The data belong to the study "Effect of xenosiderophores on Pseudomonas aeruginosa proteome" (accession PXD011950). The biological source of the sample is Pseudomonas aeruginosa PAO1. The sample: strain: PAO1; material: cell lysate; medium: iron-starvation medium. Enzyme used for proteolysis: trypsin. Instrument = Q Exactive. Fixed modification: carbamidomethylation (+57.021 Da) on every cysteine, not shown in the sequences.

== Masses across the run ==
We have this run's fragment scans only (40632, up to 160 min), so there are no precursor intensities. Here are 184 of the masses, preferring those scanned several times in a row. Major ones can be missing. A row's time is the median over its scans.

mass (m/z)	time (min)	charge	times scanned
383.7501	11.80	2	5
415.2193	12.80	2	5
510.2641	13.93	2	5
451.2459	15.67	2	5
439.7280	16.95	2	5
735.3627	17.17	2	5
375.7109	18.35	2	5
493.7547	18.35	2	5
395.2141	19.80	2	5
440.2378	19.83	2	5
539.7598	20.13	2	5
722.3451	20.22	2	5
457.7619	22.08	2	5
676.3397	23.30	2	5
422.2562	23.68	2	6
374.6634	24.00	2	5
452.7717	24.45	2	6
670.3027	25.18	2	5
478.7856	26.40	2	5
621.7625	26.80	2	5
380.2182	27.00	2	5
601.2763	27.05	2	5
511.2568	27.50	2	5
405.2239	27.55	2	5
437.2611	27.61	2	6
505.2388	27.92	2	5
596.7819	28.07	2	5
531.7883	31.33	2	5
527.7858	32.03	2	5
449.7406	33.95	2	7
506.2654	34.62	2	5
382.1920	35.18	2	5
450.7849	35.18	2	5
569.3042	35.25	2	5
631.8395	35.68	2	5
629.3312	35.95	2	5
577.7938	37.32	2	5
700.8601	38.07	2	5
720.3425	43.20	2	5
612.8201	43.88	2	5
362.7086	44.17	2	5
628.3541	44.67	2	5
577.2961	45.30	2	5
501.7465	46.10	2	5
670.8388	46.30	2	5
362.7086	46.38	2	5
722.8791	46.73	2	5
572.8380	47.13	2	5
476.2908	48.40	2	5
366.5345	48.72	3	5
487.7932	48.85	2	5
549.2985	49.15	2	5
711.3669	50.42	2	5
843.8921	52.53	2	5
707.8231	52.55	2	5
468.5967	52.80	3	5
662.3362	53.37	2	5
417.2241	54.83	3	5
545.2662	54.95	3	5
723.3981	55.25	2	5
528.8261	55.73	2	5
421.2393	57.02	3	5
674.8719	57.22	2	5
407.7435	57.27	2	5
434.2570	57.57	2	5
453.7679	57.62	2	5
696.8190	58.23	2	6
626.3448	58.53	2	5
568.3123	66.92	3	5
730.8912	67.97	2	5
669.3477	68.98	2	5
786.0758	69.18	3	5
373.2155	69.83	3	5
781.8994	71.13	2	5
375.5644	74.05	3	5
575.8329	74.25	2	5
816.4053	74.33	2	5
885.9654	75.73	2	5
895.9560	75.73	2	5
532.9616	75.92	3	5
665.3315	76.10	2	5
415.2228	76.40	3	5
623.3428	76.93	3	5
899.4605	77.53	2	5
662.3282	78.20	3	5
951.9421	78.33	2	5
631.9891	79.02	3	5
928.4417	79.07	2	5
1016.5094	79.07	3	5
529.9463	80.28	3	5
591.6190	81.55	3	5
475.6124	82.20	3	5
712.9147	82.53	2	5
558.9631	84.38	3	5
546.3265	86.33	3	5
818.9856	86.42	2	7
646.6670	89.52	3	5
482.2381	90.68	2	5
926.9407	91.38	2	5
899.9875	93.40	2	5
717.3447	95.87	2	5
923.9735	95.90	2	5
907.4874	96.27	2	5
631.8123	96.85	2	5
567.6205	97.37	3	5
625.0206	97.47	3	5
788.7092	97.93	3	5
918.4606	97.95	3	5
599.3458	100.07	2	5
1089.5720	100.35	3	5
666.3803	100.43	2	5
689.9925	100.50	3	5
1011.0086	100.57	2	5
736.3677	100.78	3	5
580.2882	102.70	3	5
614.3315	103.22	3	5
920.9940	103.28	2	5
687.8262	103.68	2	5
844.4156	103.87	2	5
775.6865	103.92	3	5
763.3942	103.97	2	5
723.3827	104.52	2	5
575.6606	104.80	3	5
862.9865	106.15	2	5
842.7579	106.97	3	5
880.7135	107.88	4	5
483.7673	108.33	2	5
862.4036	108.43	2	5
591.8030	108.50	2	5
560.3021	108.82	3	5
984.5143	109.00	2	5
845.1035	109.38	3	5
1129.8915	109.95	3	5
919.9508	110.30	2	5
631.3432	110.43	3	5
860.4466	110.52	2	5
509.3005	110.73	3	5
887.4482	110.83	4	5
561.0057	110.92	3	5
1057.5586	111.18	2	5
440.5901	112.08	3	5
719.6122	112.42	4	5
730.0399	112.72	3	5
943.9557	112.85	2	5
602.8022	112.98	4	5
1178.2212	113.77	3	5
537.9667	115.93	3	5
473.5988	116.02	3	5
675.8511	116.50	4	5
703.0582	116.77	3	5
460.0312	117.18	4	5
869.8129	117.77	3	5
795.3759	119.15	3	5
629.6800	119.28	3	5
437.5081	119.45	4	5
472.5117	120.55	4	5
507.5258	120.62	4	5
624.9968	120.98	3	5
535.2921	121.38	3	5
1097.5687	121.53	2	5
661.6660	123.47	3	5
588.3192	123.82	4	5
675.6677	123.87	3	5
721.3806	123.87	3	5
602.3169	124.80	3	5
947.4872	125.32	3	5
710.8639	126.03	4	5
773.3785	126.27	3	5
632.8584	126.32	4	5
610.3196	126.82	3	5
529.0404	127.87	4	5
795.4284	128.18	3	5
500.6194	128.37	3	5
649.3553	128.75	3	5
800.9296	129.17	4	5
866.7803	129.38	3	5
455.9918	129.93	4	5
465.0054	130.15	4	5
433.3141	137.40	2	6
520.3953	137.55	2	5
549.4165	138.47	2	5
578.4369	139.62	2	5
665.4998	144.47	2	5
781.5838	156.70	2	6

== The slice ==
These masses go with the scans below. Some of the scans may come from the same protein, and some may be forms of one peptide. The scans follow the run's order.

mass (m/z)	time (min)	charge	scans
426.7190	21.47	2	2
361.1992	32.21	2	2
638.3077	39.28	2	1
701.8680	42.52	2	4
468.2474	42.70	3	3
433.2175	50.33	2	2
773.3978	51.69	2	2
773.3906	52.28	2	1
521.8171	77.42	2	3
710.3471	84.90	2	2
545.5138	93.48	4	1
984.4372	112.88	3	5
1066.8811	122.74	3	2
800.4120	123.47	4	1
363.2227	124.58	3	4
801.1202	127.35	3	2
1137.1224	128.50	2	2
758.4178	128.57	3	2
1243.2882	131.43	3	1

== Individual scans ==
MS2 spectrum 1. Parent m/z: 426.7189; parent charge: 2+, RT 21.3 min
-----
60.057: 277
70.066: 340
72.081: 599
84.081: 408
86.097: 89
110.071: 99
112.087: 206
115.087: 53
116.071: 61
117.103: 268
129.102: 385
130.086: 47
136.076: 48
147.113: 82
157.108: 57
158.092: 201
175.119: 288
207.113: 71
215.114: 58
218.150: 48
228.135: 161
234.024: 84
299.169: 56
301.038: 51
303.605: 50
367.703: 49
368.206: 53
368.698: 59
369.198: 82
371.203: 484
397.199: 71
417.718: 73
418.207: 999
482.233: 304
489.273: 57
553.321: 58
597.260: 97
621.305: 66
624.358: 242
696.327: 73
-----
Peptide call: RVDYSGR
Certainty: secure
Fragment annotation:
175.119,y1 +R
482.233,y4 +YSG
597.260,y5 +D
696.327,y6 +V
371.203,b3 +RVD
621.305,b5 +YS
157.108,y1-H2O
158.092,y1-NH3
215.114,y2-NH3
417.718,precursor-H2O++
418.207,precursor-NH3++
72.081,imm. V
112.087,imm. R-NH3
136.076,imm. Y

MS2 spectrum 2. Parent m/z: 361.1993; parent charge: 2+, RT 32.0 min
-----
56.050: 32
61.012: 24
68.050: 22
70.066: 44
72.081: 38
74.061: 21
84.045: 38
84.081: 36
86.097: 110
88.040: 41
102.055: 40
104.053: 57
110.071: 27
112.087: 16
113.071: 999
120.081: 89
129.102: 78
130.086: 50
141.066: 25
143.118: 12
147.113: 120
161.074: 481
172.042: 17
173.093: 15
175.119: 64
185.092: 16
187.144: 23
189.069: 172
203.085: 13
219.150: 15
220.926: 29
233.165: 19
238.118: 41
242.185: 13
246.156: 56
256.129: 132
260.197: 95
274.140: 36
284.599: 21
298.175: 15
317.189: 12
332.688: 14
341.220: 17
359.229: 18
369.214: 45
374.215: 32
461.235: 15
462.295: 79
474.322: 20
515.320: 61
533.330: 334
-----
Peptide call: GMATTIK
Certainty: secure
Fragment annotation:
147.113,y1 +K
260.197,y2 +I
462.295,y4 +TT
533.330,y5 +A
332.688,y6++ +M
189.069,b2 +GM
129.102,y1-H2O
130.086,y1-NH3
242.185,y2-H2O
515.320,y5-H2O
161.074,a2
173.093,internal-AT
203.085,internal-MA
256.129,internal-ATT-H2O
274.140,internal-ATT
74.061,imm. T
84.081,imm. K-NH3
86.097,imm. L/I
104.053,imm. M

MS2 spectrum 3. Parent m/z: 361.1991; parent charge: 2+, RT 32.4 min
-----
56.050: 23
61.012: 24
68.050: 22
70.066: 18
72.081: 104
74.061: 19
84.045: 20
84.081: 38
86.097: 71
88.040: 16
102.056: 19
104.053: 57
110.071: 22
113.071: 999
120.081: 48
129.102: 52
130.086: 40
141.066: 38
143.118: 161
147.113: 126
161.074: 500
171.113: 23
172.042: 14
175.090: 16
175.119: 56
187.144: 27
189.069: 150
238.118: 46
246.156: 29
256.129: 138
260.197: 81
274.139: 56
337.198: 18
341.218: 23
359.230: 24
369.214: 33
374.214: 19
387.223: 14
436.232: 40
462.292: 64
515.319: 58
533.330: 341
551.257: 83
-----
The same precursor as scan 2 and at about the same time. Shared peaks include that scan's b2, y1, y2, y4 and y5.
Peptide call: GMATTIK
Certainty: secure
Fragment annotation:
147.113,y1 +K
260.197,y2 +I
462.292,y4 +TT
533.330,y5 +A
189.069,b2 +GM
129.102,y1-H2O
130.086,y1-NH3
515.319,y5-H2O
161.074,a2
256.129,internal-ATT-H2O
274.139,internal-ATT
387.223,internal-ATTI
74.061,imm. T
84.081,imm. K-NH3
86.097,imm. L/I
104.053,imm. M

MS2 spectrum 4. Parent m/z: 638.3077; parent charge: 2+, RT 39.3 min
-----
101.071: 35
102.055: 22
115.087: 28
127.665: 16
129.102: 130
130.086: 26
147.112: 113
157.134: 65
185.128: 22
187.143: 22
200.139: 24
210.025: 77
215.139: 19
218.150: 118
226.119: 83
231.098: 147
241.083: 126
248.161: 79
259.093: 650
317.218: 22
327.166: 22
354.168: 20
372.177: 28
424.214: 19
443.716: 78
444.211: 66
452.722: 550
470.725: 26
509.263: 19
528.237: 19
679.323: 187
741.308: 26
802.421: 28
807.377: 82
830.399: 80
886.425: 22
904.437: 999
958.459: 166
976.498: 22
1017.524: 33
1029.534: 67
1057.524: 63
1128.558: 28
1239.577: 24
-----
Peptide call: EEIPQTNSETK
Certainty: secure
Fragment annotation:
147.112,y1 +K
248.161,y2 +T
679.323,y6
807.377,y7 +Q
904.437,y8 +P
452.722,y8++
1017.524,y9 +I
509.263,y9++
259.093,b2 +EE
372.177,b3 +I
129.102,y1-H2O
130.086,y1-NH3
886.425,y8-H2O
443.716,y8-H2O++
444.211,y8-NH3++
1128.558,y10-H2O
241.083,b2-H2O
354.168,b3-H2O
102.055,a1
231.098,a2
226.119,internal-PQ
327.166,internal-PQT
101.071,imm. Q
Probably mixed in: TLSRDDAAQVAK [z=2] - b2 215.139, y2 218.150, y3 317.218, b8 830.399, b9 958.459, b10 1057.524

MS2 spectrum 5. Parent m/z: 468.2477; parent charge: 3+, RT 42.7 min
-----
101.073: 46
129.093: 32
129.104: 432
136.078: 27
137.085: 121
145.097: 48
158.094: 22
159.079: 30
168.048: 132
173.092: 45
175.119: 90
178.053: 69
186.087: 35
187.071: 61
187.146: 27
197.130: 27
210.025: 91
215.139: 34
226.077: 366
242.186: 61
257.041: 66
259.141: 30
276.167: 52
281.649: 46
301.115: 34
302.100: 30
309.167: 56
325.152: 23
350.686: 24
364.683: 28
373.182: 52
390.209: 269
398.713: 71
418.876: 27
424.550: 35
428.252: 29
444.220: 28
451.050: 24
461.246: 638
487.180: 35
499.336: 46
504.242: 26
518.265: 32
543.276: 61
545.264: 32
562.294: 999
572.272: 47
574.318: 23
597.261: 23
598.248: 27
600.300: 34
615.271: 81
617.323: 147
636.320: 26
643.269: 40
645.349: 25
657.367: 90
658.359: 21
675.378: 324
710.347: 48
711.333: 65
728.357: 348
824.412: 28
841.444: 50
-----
Peptide call: IKGEDGQLTANTR
Certainty: secure
Fragment annotation:
175.119,y1 +R
276.167,y2 +T
390.209,y3 +N
461.246,y4 +A
562.294,y5 +T
281.649,y5++
675.378,y6 +L
242.186,b2 +IK
428.252,b4 +GE
543.276,b5 +D
600.300,b6 +G
728.357,b7 +Q
364.683,b7++
841.444,b8 +L
158.094,y1-NH3
259.141,y2-NH3
373.182,y3-NH3
444.220,y4-NH3
545.264,y5-NH3
657.367,y6-H2O
572.272,y11-H2O++
636.320,y12-H2O++
710.347,b7-H2O
711.333,b7-NH3
824.412,b8-NH3
145.097,internal-TA-CO
173.092,internal-TA
186.087,internal-GQ
187.071,internal-GE
197.130,internal-LT-H2O
215.139,internal-LT
301.115,internal-DGQ
302.100,internal-GED

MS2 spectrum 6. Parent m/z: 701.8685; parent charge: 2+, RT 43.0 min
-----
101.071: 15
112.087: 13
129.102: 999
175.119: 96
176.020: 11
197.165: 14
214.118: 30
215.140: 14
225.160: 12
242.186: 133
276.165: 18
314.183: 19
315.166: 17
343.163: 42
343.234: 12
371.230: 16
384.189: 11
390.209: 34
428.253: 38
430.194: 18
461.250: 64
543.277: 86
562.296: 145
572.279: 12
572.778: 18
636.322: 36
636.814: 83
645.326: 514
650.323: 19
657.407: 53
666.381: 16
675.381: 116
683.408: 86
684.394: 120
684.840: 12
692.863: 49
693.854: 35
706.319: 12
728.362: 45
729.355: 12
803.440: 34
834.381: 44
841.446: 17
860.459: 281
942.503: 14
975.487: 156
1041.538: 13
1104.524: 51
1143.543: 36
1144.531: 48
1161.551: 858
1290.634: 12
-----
The same neutral mass as scan 5, in a different charge state and at about the same time. Shared peaks include that scan's b7, b8, y1, y2, y3, y4, y5 and y6.
Peptide call: IKGEDGQLTANTR
Certainty: secure
Fragment annotation:
175.119,y1 +R
276.165,y2 +T
390.209,y3 +N
461.250,y4 +A
562.296,y5 +T
675.381,y6 +L
803.440,y7 +Q
860.459,y8 +G
975.487,y9 +D
1104.524,y10 +E
1161.551,y11 +G
645.326,y12++ +K
242.186,b2 +IK
428.253,b4 +GE
543.277,b5 +D
728.362,b7 +GQ
841.446,b8 +L
942.503,b9 +T
1143.543,y11-H2O
1144.531,y11-NH3
572.279,y11-H2O++
636.322,y12-H2O++
636.814,y12-NH3++
225.160,b2-NH3
692.863,precursor-H2O++
215.140,internal-LT
315.166,internal-KGE
430.194,internal-KGED
101.071,imm. Q
112.087,imm. R-NH3

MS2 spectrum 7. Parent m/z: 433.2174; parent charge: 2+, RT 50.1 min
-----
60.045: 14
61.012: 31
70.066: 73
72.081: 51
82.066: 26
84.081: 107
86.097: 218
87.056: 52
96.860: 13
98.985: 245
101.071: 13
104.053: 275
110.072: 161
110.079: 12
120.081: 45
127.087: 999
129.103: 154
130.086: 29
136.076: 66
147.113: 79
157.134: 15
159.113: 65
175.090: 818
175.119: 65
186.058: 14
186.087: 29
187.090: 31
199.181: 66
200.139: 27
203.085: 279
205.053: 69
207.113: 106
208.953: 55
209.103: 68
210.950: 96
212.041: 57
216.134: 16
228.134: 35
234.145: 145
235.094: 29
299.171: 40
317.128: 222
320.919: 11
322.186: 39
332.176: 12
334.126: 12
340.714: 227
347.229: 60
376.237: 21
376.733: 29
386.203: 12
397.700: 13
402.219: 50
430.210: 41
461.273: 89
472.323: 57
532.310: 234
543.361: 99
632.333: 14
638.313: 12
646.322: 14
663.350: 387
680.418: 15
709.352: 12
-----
Peptide call: AMMANLSK
Certainty: secure
Fragment annotation:
147.113,y1 +K
234.145,y2 +S
347.229,y3 +L
461.273,y4 +N
532.310,y5 +A
663.350,y6 +M
332.176,y6++
397.700,y7++ +M
203.085,b2 +AM
334.126,b3 +M
129.103,y1-H2O
130.086,y1-NH3
216.134,y2-H2O
646.322,y6-NH3
175.090,a2
186.087,internal-AN
200.139,internal-NL-CO
228.134,internal-NL
299.171,internal-ANL
317.128,internal-MAN
386.203,internal-ANLS
430.210,internal-MANL
60.045,imm. S
84.081,imm. K-NH3
86.097,imm. L/I
87.056,imm. N
104.053,imm. M

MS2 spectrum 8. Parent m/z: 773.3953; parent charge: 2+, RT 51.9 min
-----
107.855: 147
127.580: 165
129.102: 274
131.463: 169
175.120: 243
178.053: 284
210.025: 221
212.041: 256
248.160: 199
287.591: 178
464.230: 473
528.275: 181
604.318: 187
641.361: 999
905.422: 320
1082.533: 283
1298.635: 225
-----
Peptide call: LREEIPQTN(+0.98)SETK
Certainty: favoured
Fragment annotation:
248.160,y2 +TK
464.230,y4 +SE
905.422,y8
528.275,b4
641.361,b5 +I
1082.533,b9
1298.635,b11 +SE
129.102,y1-H2O

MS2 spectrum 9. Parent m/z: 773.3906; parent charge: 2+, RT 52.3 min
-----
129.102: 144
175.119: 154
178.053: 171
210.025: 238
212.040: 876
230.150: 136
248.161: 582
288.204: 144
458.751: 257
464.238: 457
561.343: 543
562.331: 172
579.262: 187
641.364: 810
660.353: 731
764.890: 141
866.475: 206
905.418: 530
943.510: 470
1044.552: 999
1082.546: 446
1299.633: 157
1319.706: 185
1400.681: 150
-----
Peptide call: LREEIPQTN(+0.98)SETK
Certainty: probable
Fragment annotation:
248.161,y2 +TK
464.238,y4 +SE
579.262,y5 +N(+0.98)
905.418,y8 +PQT
641.364,b5
866.475,b7 +PQ
1082.546,b9 +TN(+0.98)
129.102,y1-H2O
230.150,y2-H2O

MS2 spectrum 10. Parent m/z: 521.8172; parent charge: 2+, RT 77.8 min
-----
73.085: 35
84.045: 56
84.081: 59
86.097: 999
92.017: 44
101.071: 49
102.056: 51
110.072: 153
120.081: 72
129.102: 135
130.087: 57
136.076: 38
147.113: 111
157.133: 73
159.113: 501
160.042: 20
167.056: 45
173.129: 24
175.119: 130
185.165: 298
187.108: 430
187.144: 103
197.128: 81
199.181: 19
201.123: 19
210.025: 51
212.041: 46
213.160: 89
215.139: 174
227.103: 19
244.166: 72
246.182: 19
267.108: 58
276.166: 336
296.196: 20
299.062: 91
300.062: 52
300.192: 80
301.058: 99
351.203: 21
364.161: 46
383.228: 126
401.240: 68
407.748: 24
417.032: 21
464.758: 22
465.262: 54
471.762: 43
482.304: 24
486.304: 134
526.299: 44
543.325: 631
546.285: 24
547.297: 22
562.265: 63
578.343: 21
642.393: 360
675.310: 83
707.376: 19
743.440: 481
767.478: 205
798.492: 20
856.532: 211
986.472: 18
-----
Peptide call: SVITVGPTLR
Certainty: secure
Fragment annotation:
175.119,y1 +R
486.304,y4 +PTL
543.325,y5 +G
642.393,y6 +V
743.440,y7 +T
856.532,y8 +I
187.108,b2 +SV
300.192,b3 +I
401.240,b4 +T
526.299,y5-NH3
383.228,b4-H2O
159.113,a2
173.129,internal-TV-CO
185.165,internal-VI-CO
187.144,internal-IT-CO
197.128,internal-IT-H2O
201.123,internal-TV
213.160,internal-VI
215.139,internal-IT
86.097,imm. L/I

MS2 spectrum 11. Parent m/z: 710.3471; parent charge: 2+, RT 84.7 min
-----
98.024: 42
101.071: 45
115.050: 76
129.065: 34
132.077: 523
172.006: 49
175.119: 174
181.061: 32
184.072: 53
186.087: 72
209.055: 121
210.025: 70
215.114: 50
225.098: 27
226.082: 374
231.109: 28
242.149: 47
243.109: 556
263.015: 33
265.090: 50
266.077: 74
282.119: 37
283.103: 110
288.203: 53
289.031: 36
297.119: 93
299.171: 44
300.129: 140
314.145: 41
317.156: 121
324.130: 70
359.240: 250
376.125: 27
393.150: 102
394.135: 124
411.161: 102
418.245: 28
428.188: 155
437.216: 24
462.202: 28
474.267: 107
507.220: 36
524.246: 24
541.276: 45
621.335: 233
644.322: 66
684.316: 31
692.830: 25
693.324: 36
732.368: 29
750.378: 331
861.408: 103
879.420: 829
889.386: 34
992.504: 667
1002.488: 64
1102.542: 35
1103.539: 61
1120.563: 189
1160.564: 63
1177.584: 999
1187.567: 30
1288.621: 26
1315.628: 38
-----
Peptide call: NQGQIEEFDAIR
Certainty: secure
Fragment annotation:
175.119,y1 +R
288.203,y2 +I
359.240,y3 +A
474.267,y4 +D
621.335,y5 +F
750.378,y6 +E
879.420,y7 +E
992.504,y8 +I
1120.563,y9 +Q
1177.584,y10 +G
243.109,b2 +NQ
300.129,b3 +G
428.188,b4 +Q
541.276,b5 +I
732.368,y6-H2O
861.408,y7-H2O
1103.539,y9-NH3
1160.564,y10-NH3
1288.621,y11-NH3
644.322,y11-H2O++
225.098,b2-H2O
226.082,b2-NH3
282.119,b3-H2O
283.103,b3-NH3
411.161,b4-NH3
524.246,b5-NH3
215.114,a2
186.087,internal-QG
242.149,internal-QI
299.171,internal-GQI
314.145,internal-QGQ
101.071,imm. Q

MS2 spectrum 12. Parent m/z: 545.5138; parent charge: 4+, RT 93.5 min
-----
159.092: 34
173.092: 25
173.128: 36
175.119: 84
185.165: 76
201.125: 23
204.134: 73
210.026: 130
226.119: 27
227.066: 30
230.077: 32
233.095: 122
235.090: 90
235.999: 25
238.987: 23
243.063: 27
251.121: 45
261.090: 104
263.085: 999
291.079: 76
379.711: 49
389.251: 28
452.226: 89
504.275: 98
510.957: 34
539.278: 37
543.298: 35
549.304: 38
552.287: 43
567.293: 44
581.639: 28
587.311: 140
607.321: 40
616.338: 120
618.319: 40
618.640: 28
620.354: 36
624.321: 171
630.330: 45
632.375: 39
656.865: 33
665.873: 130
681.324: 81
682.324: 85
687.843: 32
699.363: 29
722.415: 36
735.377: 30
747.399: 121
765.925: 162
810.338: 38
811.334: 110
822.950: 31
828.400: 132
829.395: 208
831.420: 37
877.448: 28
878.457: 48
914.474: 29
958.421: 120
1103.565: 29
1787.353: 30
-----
Peptide call: unknown

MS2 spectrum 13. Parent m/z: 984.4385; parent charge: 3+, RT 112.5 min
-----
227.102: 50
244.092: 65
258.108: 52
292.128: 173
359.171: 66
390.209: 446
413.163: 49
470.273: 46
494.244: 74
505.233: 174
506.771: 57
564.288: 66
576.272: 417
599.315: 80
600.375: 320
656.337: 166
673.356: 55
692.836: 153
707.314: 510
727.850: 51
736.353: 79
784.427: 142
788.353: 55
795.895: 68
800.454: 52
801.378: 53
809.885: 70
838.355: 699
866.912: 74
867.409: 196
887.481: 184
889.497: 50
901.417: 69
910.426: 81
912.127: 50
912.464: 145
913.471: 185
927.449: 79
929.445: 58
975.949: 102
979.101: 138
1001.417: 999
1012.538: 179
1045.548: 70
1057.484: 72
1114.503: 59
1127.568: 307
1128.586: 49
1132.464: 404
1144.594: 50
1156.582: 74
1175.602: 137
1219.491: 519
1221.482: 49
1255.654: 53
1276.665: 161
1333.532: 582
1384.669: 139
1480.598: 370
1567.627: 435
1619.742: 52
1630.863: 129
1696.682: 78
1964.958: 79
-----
Peptide call: VVDREGKEVDQESFNSMYMMADSGAR
Certainty: secure
Fragment annotation:
390.209,y4
505.233,y5 +D
576.272,y6 +A
707.314,y7 +M
838.355,y8 +M
1001.417,y9 +Y
1132.464,y10 +M
1219.491,y11 +S
1333.532,y12 +N
1480.598,y13 +F
1567.627,y14 +S
1696.682,y15 +E
470.273,b4
599.315,b5 +E
656.337,b6 +G
784.427,b7 +K
913.471,b8 +E
1012.538,b9 +V
506.771,b9++
1127.568,b10 +D
564.288,b10++
1384.669,b12 +QE
692.836,b12++
736.353,b13++ +S
809.885,b14++ +F
866.912,b15++ +N
910.426,b16++ +S
975.949,b17++ +M
1057.484,b18++ +Y
727.850,b13-NH3++
801.378,b14-NH3++
901.417,b16-H2O++
244.092,internal-DQ
258.108,internal-QE

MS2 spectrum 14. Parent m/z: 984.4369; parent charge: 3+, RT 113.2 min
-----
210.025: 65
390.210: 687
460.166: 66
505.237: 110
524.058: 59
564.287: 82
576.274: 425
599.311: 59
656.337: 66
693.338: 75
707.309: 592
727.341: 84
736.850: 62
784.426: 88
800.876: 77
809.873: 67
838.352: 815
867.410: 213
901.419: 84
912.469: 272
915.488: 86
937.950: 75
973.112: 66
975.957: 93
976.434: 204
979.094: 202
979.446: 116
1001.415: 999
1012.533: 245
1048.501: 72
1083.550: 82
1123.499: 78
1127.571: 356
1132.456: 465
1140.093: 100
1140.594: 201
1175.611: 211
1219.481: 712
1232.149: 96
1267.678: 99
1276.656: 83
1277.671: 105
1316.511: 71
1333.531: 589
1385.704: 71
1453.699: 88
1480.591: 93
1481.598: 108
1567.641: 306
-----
The same precursor as scan 13. The peaks in common include that scan's y7, y8, y9, y10, y11, y12, y13 and y14.
Peptide call: VVDREGKEVDQESFNSMYMMADSGAR
Certainty: secure
Fragment annotation:
390.210,y4
505.237,y5 +D
576.274,y6 +A
707.309,y7 +M
838.352,y8 +M
1001.415,y9 +Y
1132.456,y10 +M
1219.481,y11 +S
1333.531,y12 +N
1480.591,y13 +F
1567.641,y14 +S
599.311,b5
656.337,b6 +G
784.426,b7 +K
1012.533,b9 +EV
1127.571,b10 +D
564.287,b10++
809.873,b14++
975.957,b17++ +NSM
1316.511,y12-NH3
1453.699,b13-H2O
727.341,b13-H2O++
800.876,b14-H2O++
901.419,b16-H2O++
460.166,internal-DQES
1481.598,y13 isotope

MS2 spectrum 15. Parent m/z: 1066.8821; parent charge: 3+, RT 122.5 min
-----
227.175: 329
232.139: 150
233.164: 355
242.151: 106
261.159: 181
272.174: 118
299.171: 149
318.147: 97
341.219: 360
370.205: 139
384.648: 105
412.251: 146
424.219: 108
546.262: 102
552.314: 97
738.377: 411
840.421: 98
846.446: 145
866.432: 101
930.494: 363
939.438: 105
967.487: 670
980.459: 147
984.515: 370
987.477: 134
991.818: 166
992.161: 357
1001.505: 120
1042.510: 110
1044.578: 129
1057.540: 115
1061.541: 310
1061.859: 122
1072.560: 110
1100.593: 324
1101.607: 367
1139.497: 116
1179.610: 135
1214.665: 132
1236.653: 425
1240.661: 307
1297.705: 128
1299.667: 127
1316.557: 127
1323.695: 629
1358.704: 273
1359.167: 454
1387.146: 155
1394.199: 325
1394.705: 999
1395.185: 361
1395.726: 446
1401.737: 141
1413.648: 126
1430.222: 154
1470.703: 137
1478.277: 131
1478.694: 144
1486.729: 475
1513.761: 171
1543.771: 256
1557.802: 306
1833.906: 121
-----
Peptide call: IINAATDEVKEIESQYASGLVTQGEKYNK
Certainty: secure
Fragment annotation:
261.159,y2 +NK
424.219,y3 +Y
552.314,y4 +K
738.377,y6 +GE
866.432,y7 +Q
967.487,y8 +T
1236.653,y11 +GLV
1323.695,y12 +S
1394.705,y13 +A
1557.802,y14 +Y
1394.199,y25++
1486.729,y27++ +NA
227.175,b2 +II
341.219,b3 +N
412.251,b4 +A
1297.705,b12
1513.761,b14 +ES
1001.505,b19-H2O++
299.171,internal-INA
370.205,internal-INAA

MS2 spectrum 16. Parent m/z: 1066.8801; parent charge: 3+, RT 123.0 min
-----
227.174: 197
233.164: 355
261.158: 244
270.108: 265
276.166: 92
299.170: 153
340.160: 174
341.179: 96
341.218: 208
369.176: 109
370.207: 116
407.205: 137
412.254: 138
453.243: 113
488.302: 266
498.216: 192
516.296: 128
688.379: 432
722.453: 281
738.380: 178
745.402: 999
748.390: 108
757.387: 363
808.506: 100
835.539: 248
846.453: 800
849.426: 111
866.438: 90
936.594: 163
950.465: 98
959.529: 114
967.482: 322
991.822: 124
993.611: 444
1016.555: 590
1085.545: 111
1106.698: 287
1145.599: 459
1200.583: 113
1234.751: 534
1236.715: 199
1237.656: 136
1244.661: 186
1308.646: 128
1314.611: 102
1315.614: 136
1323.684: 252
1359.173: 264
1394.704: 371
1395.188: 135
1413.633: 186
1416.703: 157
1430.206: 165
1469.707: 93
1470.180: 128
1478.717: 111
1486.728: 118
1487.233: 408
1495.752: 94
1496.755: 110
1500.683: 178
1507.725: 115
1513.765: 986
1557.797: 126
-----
Same precursor as scan 15 and at about the same time. Recurring here: scan 15's y2, y6, y7, y8, y12, y13, y14 and y27++.
Peptide call: IINAATDEVKEIESQYASGLVTQGEKYNK
Certainty: probable
Fragment annotation:
261.158,y2 +NK
341.179,y5++ +EKY
738.380,y6 +G
866.438,y7 +Q
967.482,y8 +T
1323.684,y12
1394.704,y13 +A
1557.797,y14 +Y
1486.728,y27++
227.174,b2 +II
341.218,b3 +N
412.254,b4 +A
1513.765,b14
757.387,b14++
950.465,y8-NH3
1495.752,b14-H2O
1496.755,b14-NH3
748.390,b14-H2O++
299.170,internal-INA
370.207,internal-INAA

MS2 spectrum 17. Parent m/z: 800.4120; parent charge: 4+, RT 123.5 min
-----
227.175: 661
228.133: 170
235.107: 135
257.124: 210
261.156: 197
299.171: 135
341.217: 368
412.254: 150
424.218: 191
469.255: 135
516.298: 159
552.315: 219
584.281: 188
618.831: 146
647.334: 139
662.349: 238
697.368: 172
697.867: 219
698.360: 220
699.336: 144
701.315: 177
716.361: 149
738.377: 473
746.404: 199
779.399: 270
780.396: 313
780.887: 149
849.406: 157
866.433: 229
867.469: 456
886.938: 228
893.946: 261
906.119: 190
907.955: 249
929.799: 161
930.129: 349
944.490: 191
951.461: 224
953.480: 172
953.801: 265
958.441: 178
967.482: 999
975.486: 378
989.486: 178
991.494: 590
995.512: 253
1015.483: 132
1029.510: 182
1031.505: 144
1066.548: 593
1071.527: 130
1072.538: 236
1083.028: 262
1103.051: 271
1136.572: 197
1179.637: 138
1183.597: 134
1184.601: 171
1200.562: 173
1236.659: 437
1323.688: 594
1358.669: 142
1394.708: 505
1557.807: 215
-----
Same neutral mass as scan 16, in a different charge state. Recurring here: that scan's b4, y2, y6, y7, y8, y12, y13 and y14.
Peptide call: IINAATDEVKEIESQYASGLVTQGEKYNK
Certainty: secure
Fragment annotation:
261.156,y2 +NK
424.218,y3 +Y
552.315,y4 +K
738.377,y6 +GE
866.433,y7 +Q
967.482,y8 +T
1066.548,y9 +V
1179.637,y10 +L
1236.659,y11 +G
618.831,y11++
1323.688,y12 +S
662.349,y12++
1394.708,y13 +A
697.867,y13++
1557.807,y14 +Y
779.399,y14++
886.938,y16++ +SQ
951.461,y17++ +E
1072.538,y19++ +EI
1136.572,y20++ +K
1358.669,y24++
906.119,y24+++
929.799,y25+++ +A
953.480,y26+++ +A
991.494,y27+++ +N
227.175,b2 +II
341.217,b3 +N
412.254,b4 +A
1184.601,b11
849.406,y7-NH3
893.946,b16-H2O++
228.133,internal-IN
235.107,internal-YA
257.124,internal-NAA
299.171,internal-INA
930.129,y25+++ isotope

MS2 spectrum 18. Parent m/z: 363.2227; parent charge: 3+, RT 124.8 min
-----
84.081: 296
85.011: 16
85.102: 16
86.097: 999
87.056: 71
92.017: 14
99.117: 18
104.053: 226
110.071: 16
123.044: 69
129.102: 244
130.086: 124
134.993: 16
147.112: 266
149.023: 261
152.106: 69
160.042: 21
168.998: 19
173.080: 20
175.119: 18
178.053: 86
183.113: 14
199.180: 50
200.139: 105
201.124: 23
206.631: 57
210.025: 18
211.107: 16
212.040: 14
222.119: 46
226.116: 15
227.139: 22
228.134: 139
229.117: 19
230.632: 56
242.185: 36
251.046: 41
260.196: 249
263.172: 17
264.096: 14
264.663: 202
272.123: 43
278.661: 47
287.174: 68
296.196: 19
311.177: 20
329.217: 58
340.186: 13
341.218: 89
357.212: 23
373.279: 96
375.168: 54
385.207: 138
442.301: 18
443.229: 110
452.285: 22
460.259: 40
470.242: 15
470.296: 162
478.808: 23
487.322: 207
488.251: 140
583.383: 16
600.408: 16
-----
Peptide call: MKDLLNLLK
Certainty: secure
Fragment annotation:
147.112,y1 +K
260.196,y2 +L
373.279,y3 +L
487.322,y4 +N
600.408,y5 +L
478.808,y8++ +KDL
375.168,b3 +MKD
488.251,b4 +L
129.102,y1-H2O
130.086,y1-NH3
242.185,y2-H2O
470.296,y4-NH3
583.383,y5-NH3
470.242,b4-H2O
460.259,a4
200.139,internal-LN-CO
201.124,internal-DL-CO
228.134,internal-LN
229.117,internal-DL
341.218,internal-LLN
357.212,internal-KDL
84.081,imm. K-NH3
86.097,imm. L/I
87.056,imm. N
104.053,imm. M

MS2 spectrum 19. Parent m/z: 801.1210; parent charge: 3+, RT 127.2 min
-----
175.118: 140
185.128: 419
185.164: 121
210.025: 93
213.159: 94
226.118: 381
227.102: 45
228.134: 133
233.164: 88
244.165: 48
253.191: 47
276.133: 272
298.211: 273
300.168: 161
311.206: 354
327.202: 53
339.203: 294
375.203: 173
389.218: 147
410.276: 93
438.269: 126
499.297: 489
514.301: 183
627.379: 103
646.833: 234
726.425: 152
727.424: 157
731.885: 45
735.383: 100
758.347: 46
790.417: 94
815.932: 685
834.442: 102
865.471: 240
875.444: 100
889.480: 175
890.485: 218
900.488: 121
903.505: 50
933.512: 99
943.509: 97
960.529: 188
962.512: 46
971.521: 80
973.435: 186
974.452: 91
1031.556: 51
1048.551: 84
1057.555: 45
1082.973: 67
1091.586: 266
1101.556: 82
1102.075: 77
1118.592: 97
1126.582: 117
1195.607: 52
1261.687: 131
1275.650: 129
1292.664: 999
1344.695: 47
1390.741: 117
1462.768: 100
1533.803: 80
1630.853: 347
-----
Peptide call: ALLFQVVPAGLPFDVVNQSMKK
Certainty: probable
Fragment annotation:
735.383,y6
834.442,y7 +V
933.512,y8 +V
1048.551,y9 +D
1195.607,y10 +F
1292.664,y11 +P
646.833,y11++
1462.768,y13 +GL
731.885,y13++
1533.803,y14 +A
1630.853,y15 +P
815.932,y15++
865.471,y16++ +V
185.128,b2 +AL
298.211,b3 +L
389.218,y3-NH3
1275.650,y11-NH3
226.118,internal-PAG
327.202,internal-QVV
339.203,internal-PAGL
375.203,internal-FQV
Probably mixed in: LWLTWQIDPQSAAYNIPGGLR [z=3] - y1 175.118, b2 300.168, y5 499.297, b4 514.301, y7 726.425, y8 889.480, y9 960.529, y10 1031.556, y11 1118.592

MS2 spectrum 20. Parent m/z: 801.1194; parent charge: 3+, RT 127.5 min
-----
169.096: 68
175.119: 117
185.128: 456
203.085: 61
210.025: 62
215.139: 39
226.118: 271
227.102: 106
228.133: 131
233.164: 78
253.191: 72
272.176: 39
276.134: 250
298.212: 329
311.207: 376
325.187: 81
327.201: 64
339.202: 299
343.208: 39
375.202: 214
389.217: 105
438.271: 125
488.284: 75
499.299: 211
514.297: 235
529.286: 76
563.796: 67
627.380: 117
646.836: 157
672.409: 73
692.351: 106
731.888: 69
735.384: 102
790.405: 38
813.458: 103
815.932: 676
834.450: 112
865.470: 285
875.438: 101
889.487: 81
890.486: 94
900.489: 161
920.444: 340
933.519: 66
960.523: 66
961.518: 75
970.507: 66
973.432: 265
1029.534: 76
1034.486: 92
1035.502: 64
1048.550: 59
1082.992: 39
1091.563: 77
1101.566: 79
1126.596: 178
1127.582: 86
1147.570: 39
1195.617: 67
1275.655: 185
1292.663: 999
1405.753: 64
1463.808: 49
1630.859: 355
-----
The same precursor as scan 19 and at about the same time. The peaks in common include scan 19's y9, y10, y11, y11++, y13++, y15, y15++ and y16++.
Peptide call: ALLFQVVPAGLPFDVVNQSMKK
Certainty: secure
Fragment annotation:
735.384,y6
834.450,y7 +V
933.519,y8 +V
1048.550,y9 +D
1195.617,y10 +F
1292.663,y11 +P
646.836,y11++
1405.753,y12 +L
731.888,y13++ +G
1630.859,y15 +PA
815.932,y15++
865.470,y16++ +V
185.128,b2 +AL
298.212,b3 +L
672.409,b6 +FQV
389.217,y3-NH3
1275.655,y11-NH3
970.507,y18-NH3++
169.096,internal-PA
226.118,internal-PAG
228.133,internal-QV
276.134,internal-FQ
325.187,internal-VPAG
327.201,internal-QVV
339.202,internal-PAGL
375.202,internal-FQV
488.284,internal-LFQV

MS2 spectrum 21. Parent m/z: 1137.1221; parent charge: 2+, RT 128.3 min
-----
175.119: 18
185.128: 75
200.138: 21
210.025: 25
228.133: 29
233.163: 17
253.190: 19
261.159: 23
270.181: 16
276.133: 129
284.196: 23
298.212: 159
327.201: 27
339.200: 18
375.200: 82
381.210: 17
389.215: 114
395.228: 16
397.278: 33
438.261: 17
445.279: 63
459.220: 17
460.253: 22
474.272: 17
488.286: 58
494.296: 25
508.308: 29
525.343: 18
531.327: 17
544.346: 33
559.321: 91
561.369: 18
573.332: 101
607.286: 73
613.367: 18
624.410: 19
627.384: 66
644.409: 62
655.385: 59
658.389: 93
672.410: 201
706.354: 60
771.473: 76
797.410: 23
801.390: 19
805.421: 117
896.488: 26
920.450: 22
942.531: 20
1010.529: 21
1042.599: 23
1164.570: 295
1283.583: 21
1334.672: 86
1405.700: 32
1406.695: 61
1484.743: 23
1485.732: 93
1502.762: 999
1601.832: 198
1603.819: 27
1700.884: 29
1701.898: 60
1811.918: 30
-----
Against scan 20, this peptide measures about 128.11 Da lighter. Recurring here: scan 20's b2, b3 and b6. Moved by the same mass: that scan's y6 to 607.286 (y5 here), y7 to 706.354 (y6 here), y8 to 805.421 (y7 here), y9 to 920.450 (y8 here), y11 to 1164.570 (y10 here).
Peptide call: ALLFQVVPAGLPFDVVNQSMK
Certainty: secure
Fragment annotation:
607.286,y5
706.354,y6 +V
805.421,y7 +V
920.450,y8 +D
1164.570,y10 +PF
1334.672,y12 +GL
1405.700,y13 +A
1502.762,y14 +P
1601.832,y15 +V
1700.884,y16 +V
185.128,b2 +AL
298.212,b3 +L
445.279,b4 +F
573.332,b5 +Q
672.410,b6 +V
771.473,b7 +V
1484.743,y14-H2O
1485.732,y14-NH3
1811.918,y17-NH3
655.385,b6-NH3
644.409,a6
200.138,internal-QV-CO
228.133,internal-QV
233.163,internal-LF-CO
261.159,internal-LF
276.133,internal-FQ
327.201,internal-QVV
339.200,internal-PAGL
375.200,internal-FQV
389.215,internal-LFQ
459.220,internal-PFDV
474.272,internal-FQVV
488.286,internal-LFQV

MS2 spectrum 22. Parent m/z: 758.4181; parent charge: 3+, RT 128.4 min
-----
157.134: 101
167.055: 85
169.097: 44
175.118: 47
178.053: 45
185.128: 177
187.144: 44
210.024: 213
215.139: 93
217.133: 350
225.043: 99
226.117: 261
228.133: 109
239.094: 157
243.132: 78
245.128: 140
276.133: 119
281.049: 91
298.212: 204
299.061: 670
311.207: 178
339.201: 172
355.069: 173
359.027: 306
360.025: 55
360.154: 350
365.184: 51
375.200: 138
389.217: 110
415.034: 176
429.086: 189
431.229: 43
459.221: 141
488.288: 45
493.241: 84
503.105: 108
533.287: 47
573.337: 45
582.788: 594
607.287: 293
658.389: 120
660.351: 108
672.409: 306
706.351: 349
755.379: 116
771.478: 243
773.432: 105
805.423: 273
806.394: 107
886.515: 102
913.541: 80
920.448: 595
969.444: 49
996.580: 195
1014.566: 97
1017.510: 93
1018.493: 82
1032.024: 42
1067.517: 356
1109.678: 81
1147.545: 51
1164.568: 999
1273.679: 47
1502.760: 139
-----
Same neutral mass as scan 21, at another charge and at about the same time. The peaks in common include scan 21's b6, b7, y5, y6, y7, y8, y10 and y14.
Peptide call: ALLFQVVPAGLPFDVVNQSMK
Certainty: secure
Fragment annotation:
365.184,y3 +SMK
493.241,y4 +Q
607.287,y5 +N
706.351,y6 +V
805.423,y7 +V
920.448,y8 +D
1067.517,y9 +F
1164.568,y10 +P
582.788,y10++
1502.760,y14
185.128,b2 +AL
298.212,b3 +L
573.337,b5 +FQ
672.409,b6 +V
771.478,b7 +V
996.580,b10 +PAG
1109.678,b11 +L
1147.545,y10-NH3
157.134,a2
169.097,internal-PA
217.133,internal-PF-CO
226.117,internal-PAG
228.133,internal-QV
245.128,internal-PF
276.133,internal-FQ
339.201,internal-PAGL
360.154,internal-PFD
375.200,internal-FQV
389.217,internal-LFQ
459.221,internal-PFDV
488.288,internal-LFQV

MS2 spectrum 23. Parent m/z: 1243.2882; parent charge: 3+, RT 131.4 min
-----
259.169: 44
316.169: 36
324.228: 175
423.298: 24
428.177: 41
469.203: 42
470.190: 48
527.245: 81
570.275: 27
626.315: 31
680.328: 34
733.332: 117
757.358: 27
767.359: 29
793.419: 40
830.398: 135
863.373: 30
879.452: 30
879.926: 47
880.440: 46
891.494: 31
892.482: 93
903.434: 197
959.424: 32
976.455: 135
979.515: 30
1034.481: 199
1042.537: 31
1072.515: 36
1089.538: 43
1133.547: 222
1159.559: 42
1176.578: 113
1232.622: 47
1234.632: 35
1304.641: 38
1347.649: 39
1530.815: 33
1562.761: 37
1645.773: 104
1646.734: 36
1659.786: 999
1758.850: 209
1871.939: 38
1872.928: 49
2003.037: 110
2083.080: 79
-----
Peptide call: ALMMSTNNILSPAN(+0.98)GEPIIVPSQDVVMGLYYMTR with an M+1 precursor
Certainty: uncertain
Competing matches: ALMMSTNNILSPANGEPIIVPSQDVVMGLYYMTR with an M+2 precursor, uncertain
Fragment annotation (top candidate):
570.275,y4
733.332,y5 +Y
903.434,y7 +GL
1034.481,y8 +M
1133.547,y9 +V
1232.622,y10 +V
1347.649,y11 +D
1562.761,y13 +SQ
1659.786,y14 +P
830.398,y14++
1758.850,y15 +V
879.926,y15++
1871.939,y16 +I
316.169,b3 +ALM
863.373,b8
976.455,b9 +I
1089.538,b10 +L
1176.578,b11 +S
1645.773,b16
959.424,b9-NH3
1072.515,b10-NH3
1159.559,b11-NH3
324.228,internal-PII
423.298,internal-PIIV
428.177,internal-PSQD
470.190,internal-PAN(+0.98)GE
527.245,internal-PSQDV
626.315,internal-PSQDVV
1872.928,y16 isotope

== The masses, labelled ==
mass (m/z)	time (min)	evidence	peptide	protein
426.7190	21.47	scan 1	RVDYSGR	rpoC
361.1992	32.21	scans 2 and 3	GMATTIK	rpoC
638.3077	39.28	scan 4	EEIPQTNSETK	rpoC
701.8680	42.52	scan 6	IKGEDGQLTANTR	rpoC
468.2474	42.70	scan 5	IKGEDGQLTANTR	rpoC
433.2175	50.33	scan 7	AMMANLSK	rpoC
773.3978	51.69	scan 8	LREEIPQTN(+0.98)SETK (uncertain)	rpoC, if the peptide is right
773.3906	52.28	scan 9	LREEIPQTN(+0.98)SETK	rpoC
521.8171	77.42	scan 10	SVITVGPTLR	rpoC
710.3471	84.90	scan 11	NQGQIEEFDAIR	rpoC
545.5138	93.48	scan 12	unlabelled	-
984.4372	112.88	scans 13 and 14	VVDREGKEVDQESFNSMYMMADSGAR	rpoC
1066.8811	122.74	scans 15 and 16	IINAATDEVKEIESQYASGLVTQGEKYNK	rpoC
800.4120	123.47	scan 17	IINAATDEVKEIESQYASGLVTQGEKYNK	rpoC
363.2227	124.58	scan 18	MKDLLNLLK	rpoC
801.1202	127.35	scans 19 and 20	ALLFQVVPAGLPFDVVNQSMKK	rpoC
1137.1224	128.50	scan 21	ALLFQVVPAGLPFDVVNQSMK	rpoC
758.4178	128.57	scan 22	ALLFQVVPAGLPFDVVNQSMK	rpoC
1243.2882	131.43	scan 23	ALMMSTNNILSPAN(+0.98)GEPIIVPSQDVVMGLYYMTR with an M+1 precursor (uncertain)	rpoC

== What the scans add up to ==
- Scans 1, 2, 3, 4, 5, 6, 7, 9, 10, 11, 13, 14, 15, 16, 17, 18, 19, 20, 21, 22 and 23: 14 peptides of DNA-directed RNA polymerase subunit beta' (rpoC, Q9HWC9). These scans cover residues 1-21, 201-213, 346-362, 389-395, 482-515, 556-568, 577-598, 653-681, 696-703 and 706-731 of its 1399 residues. Scan 8 may belong here too.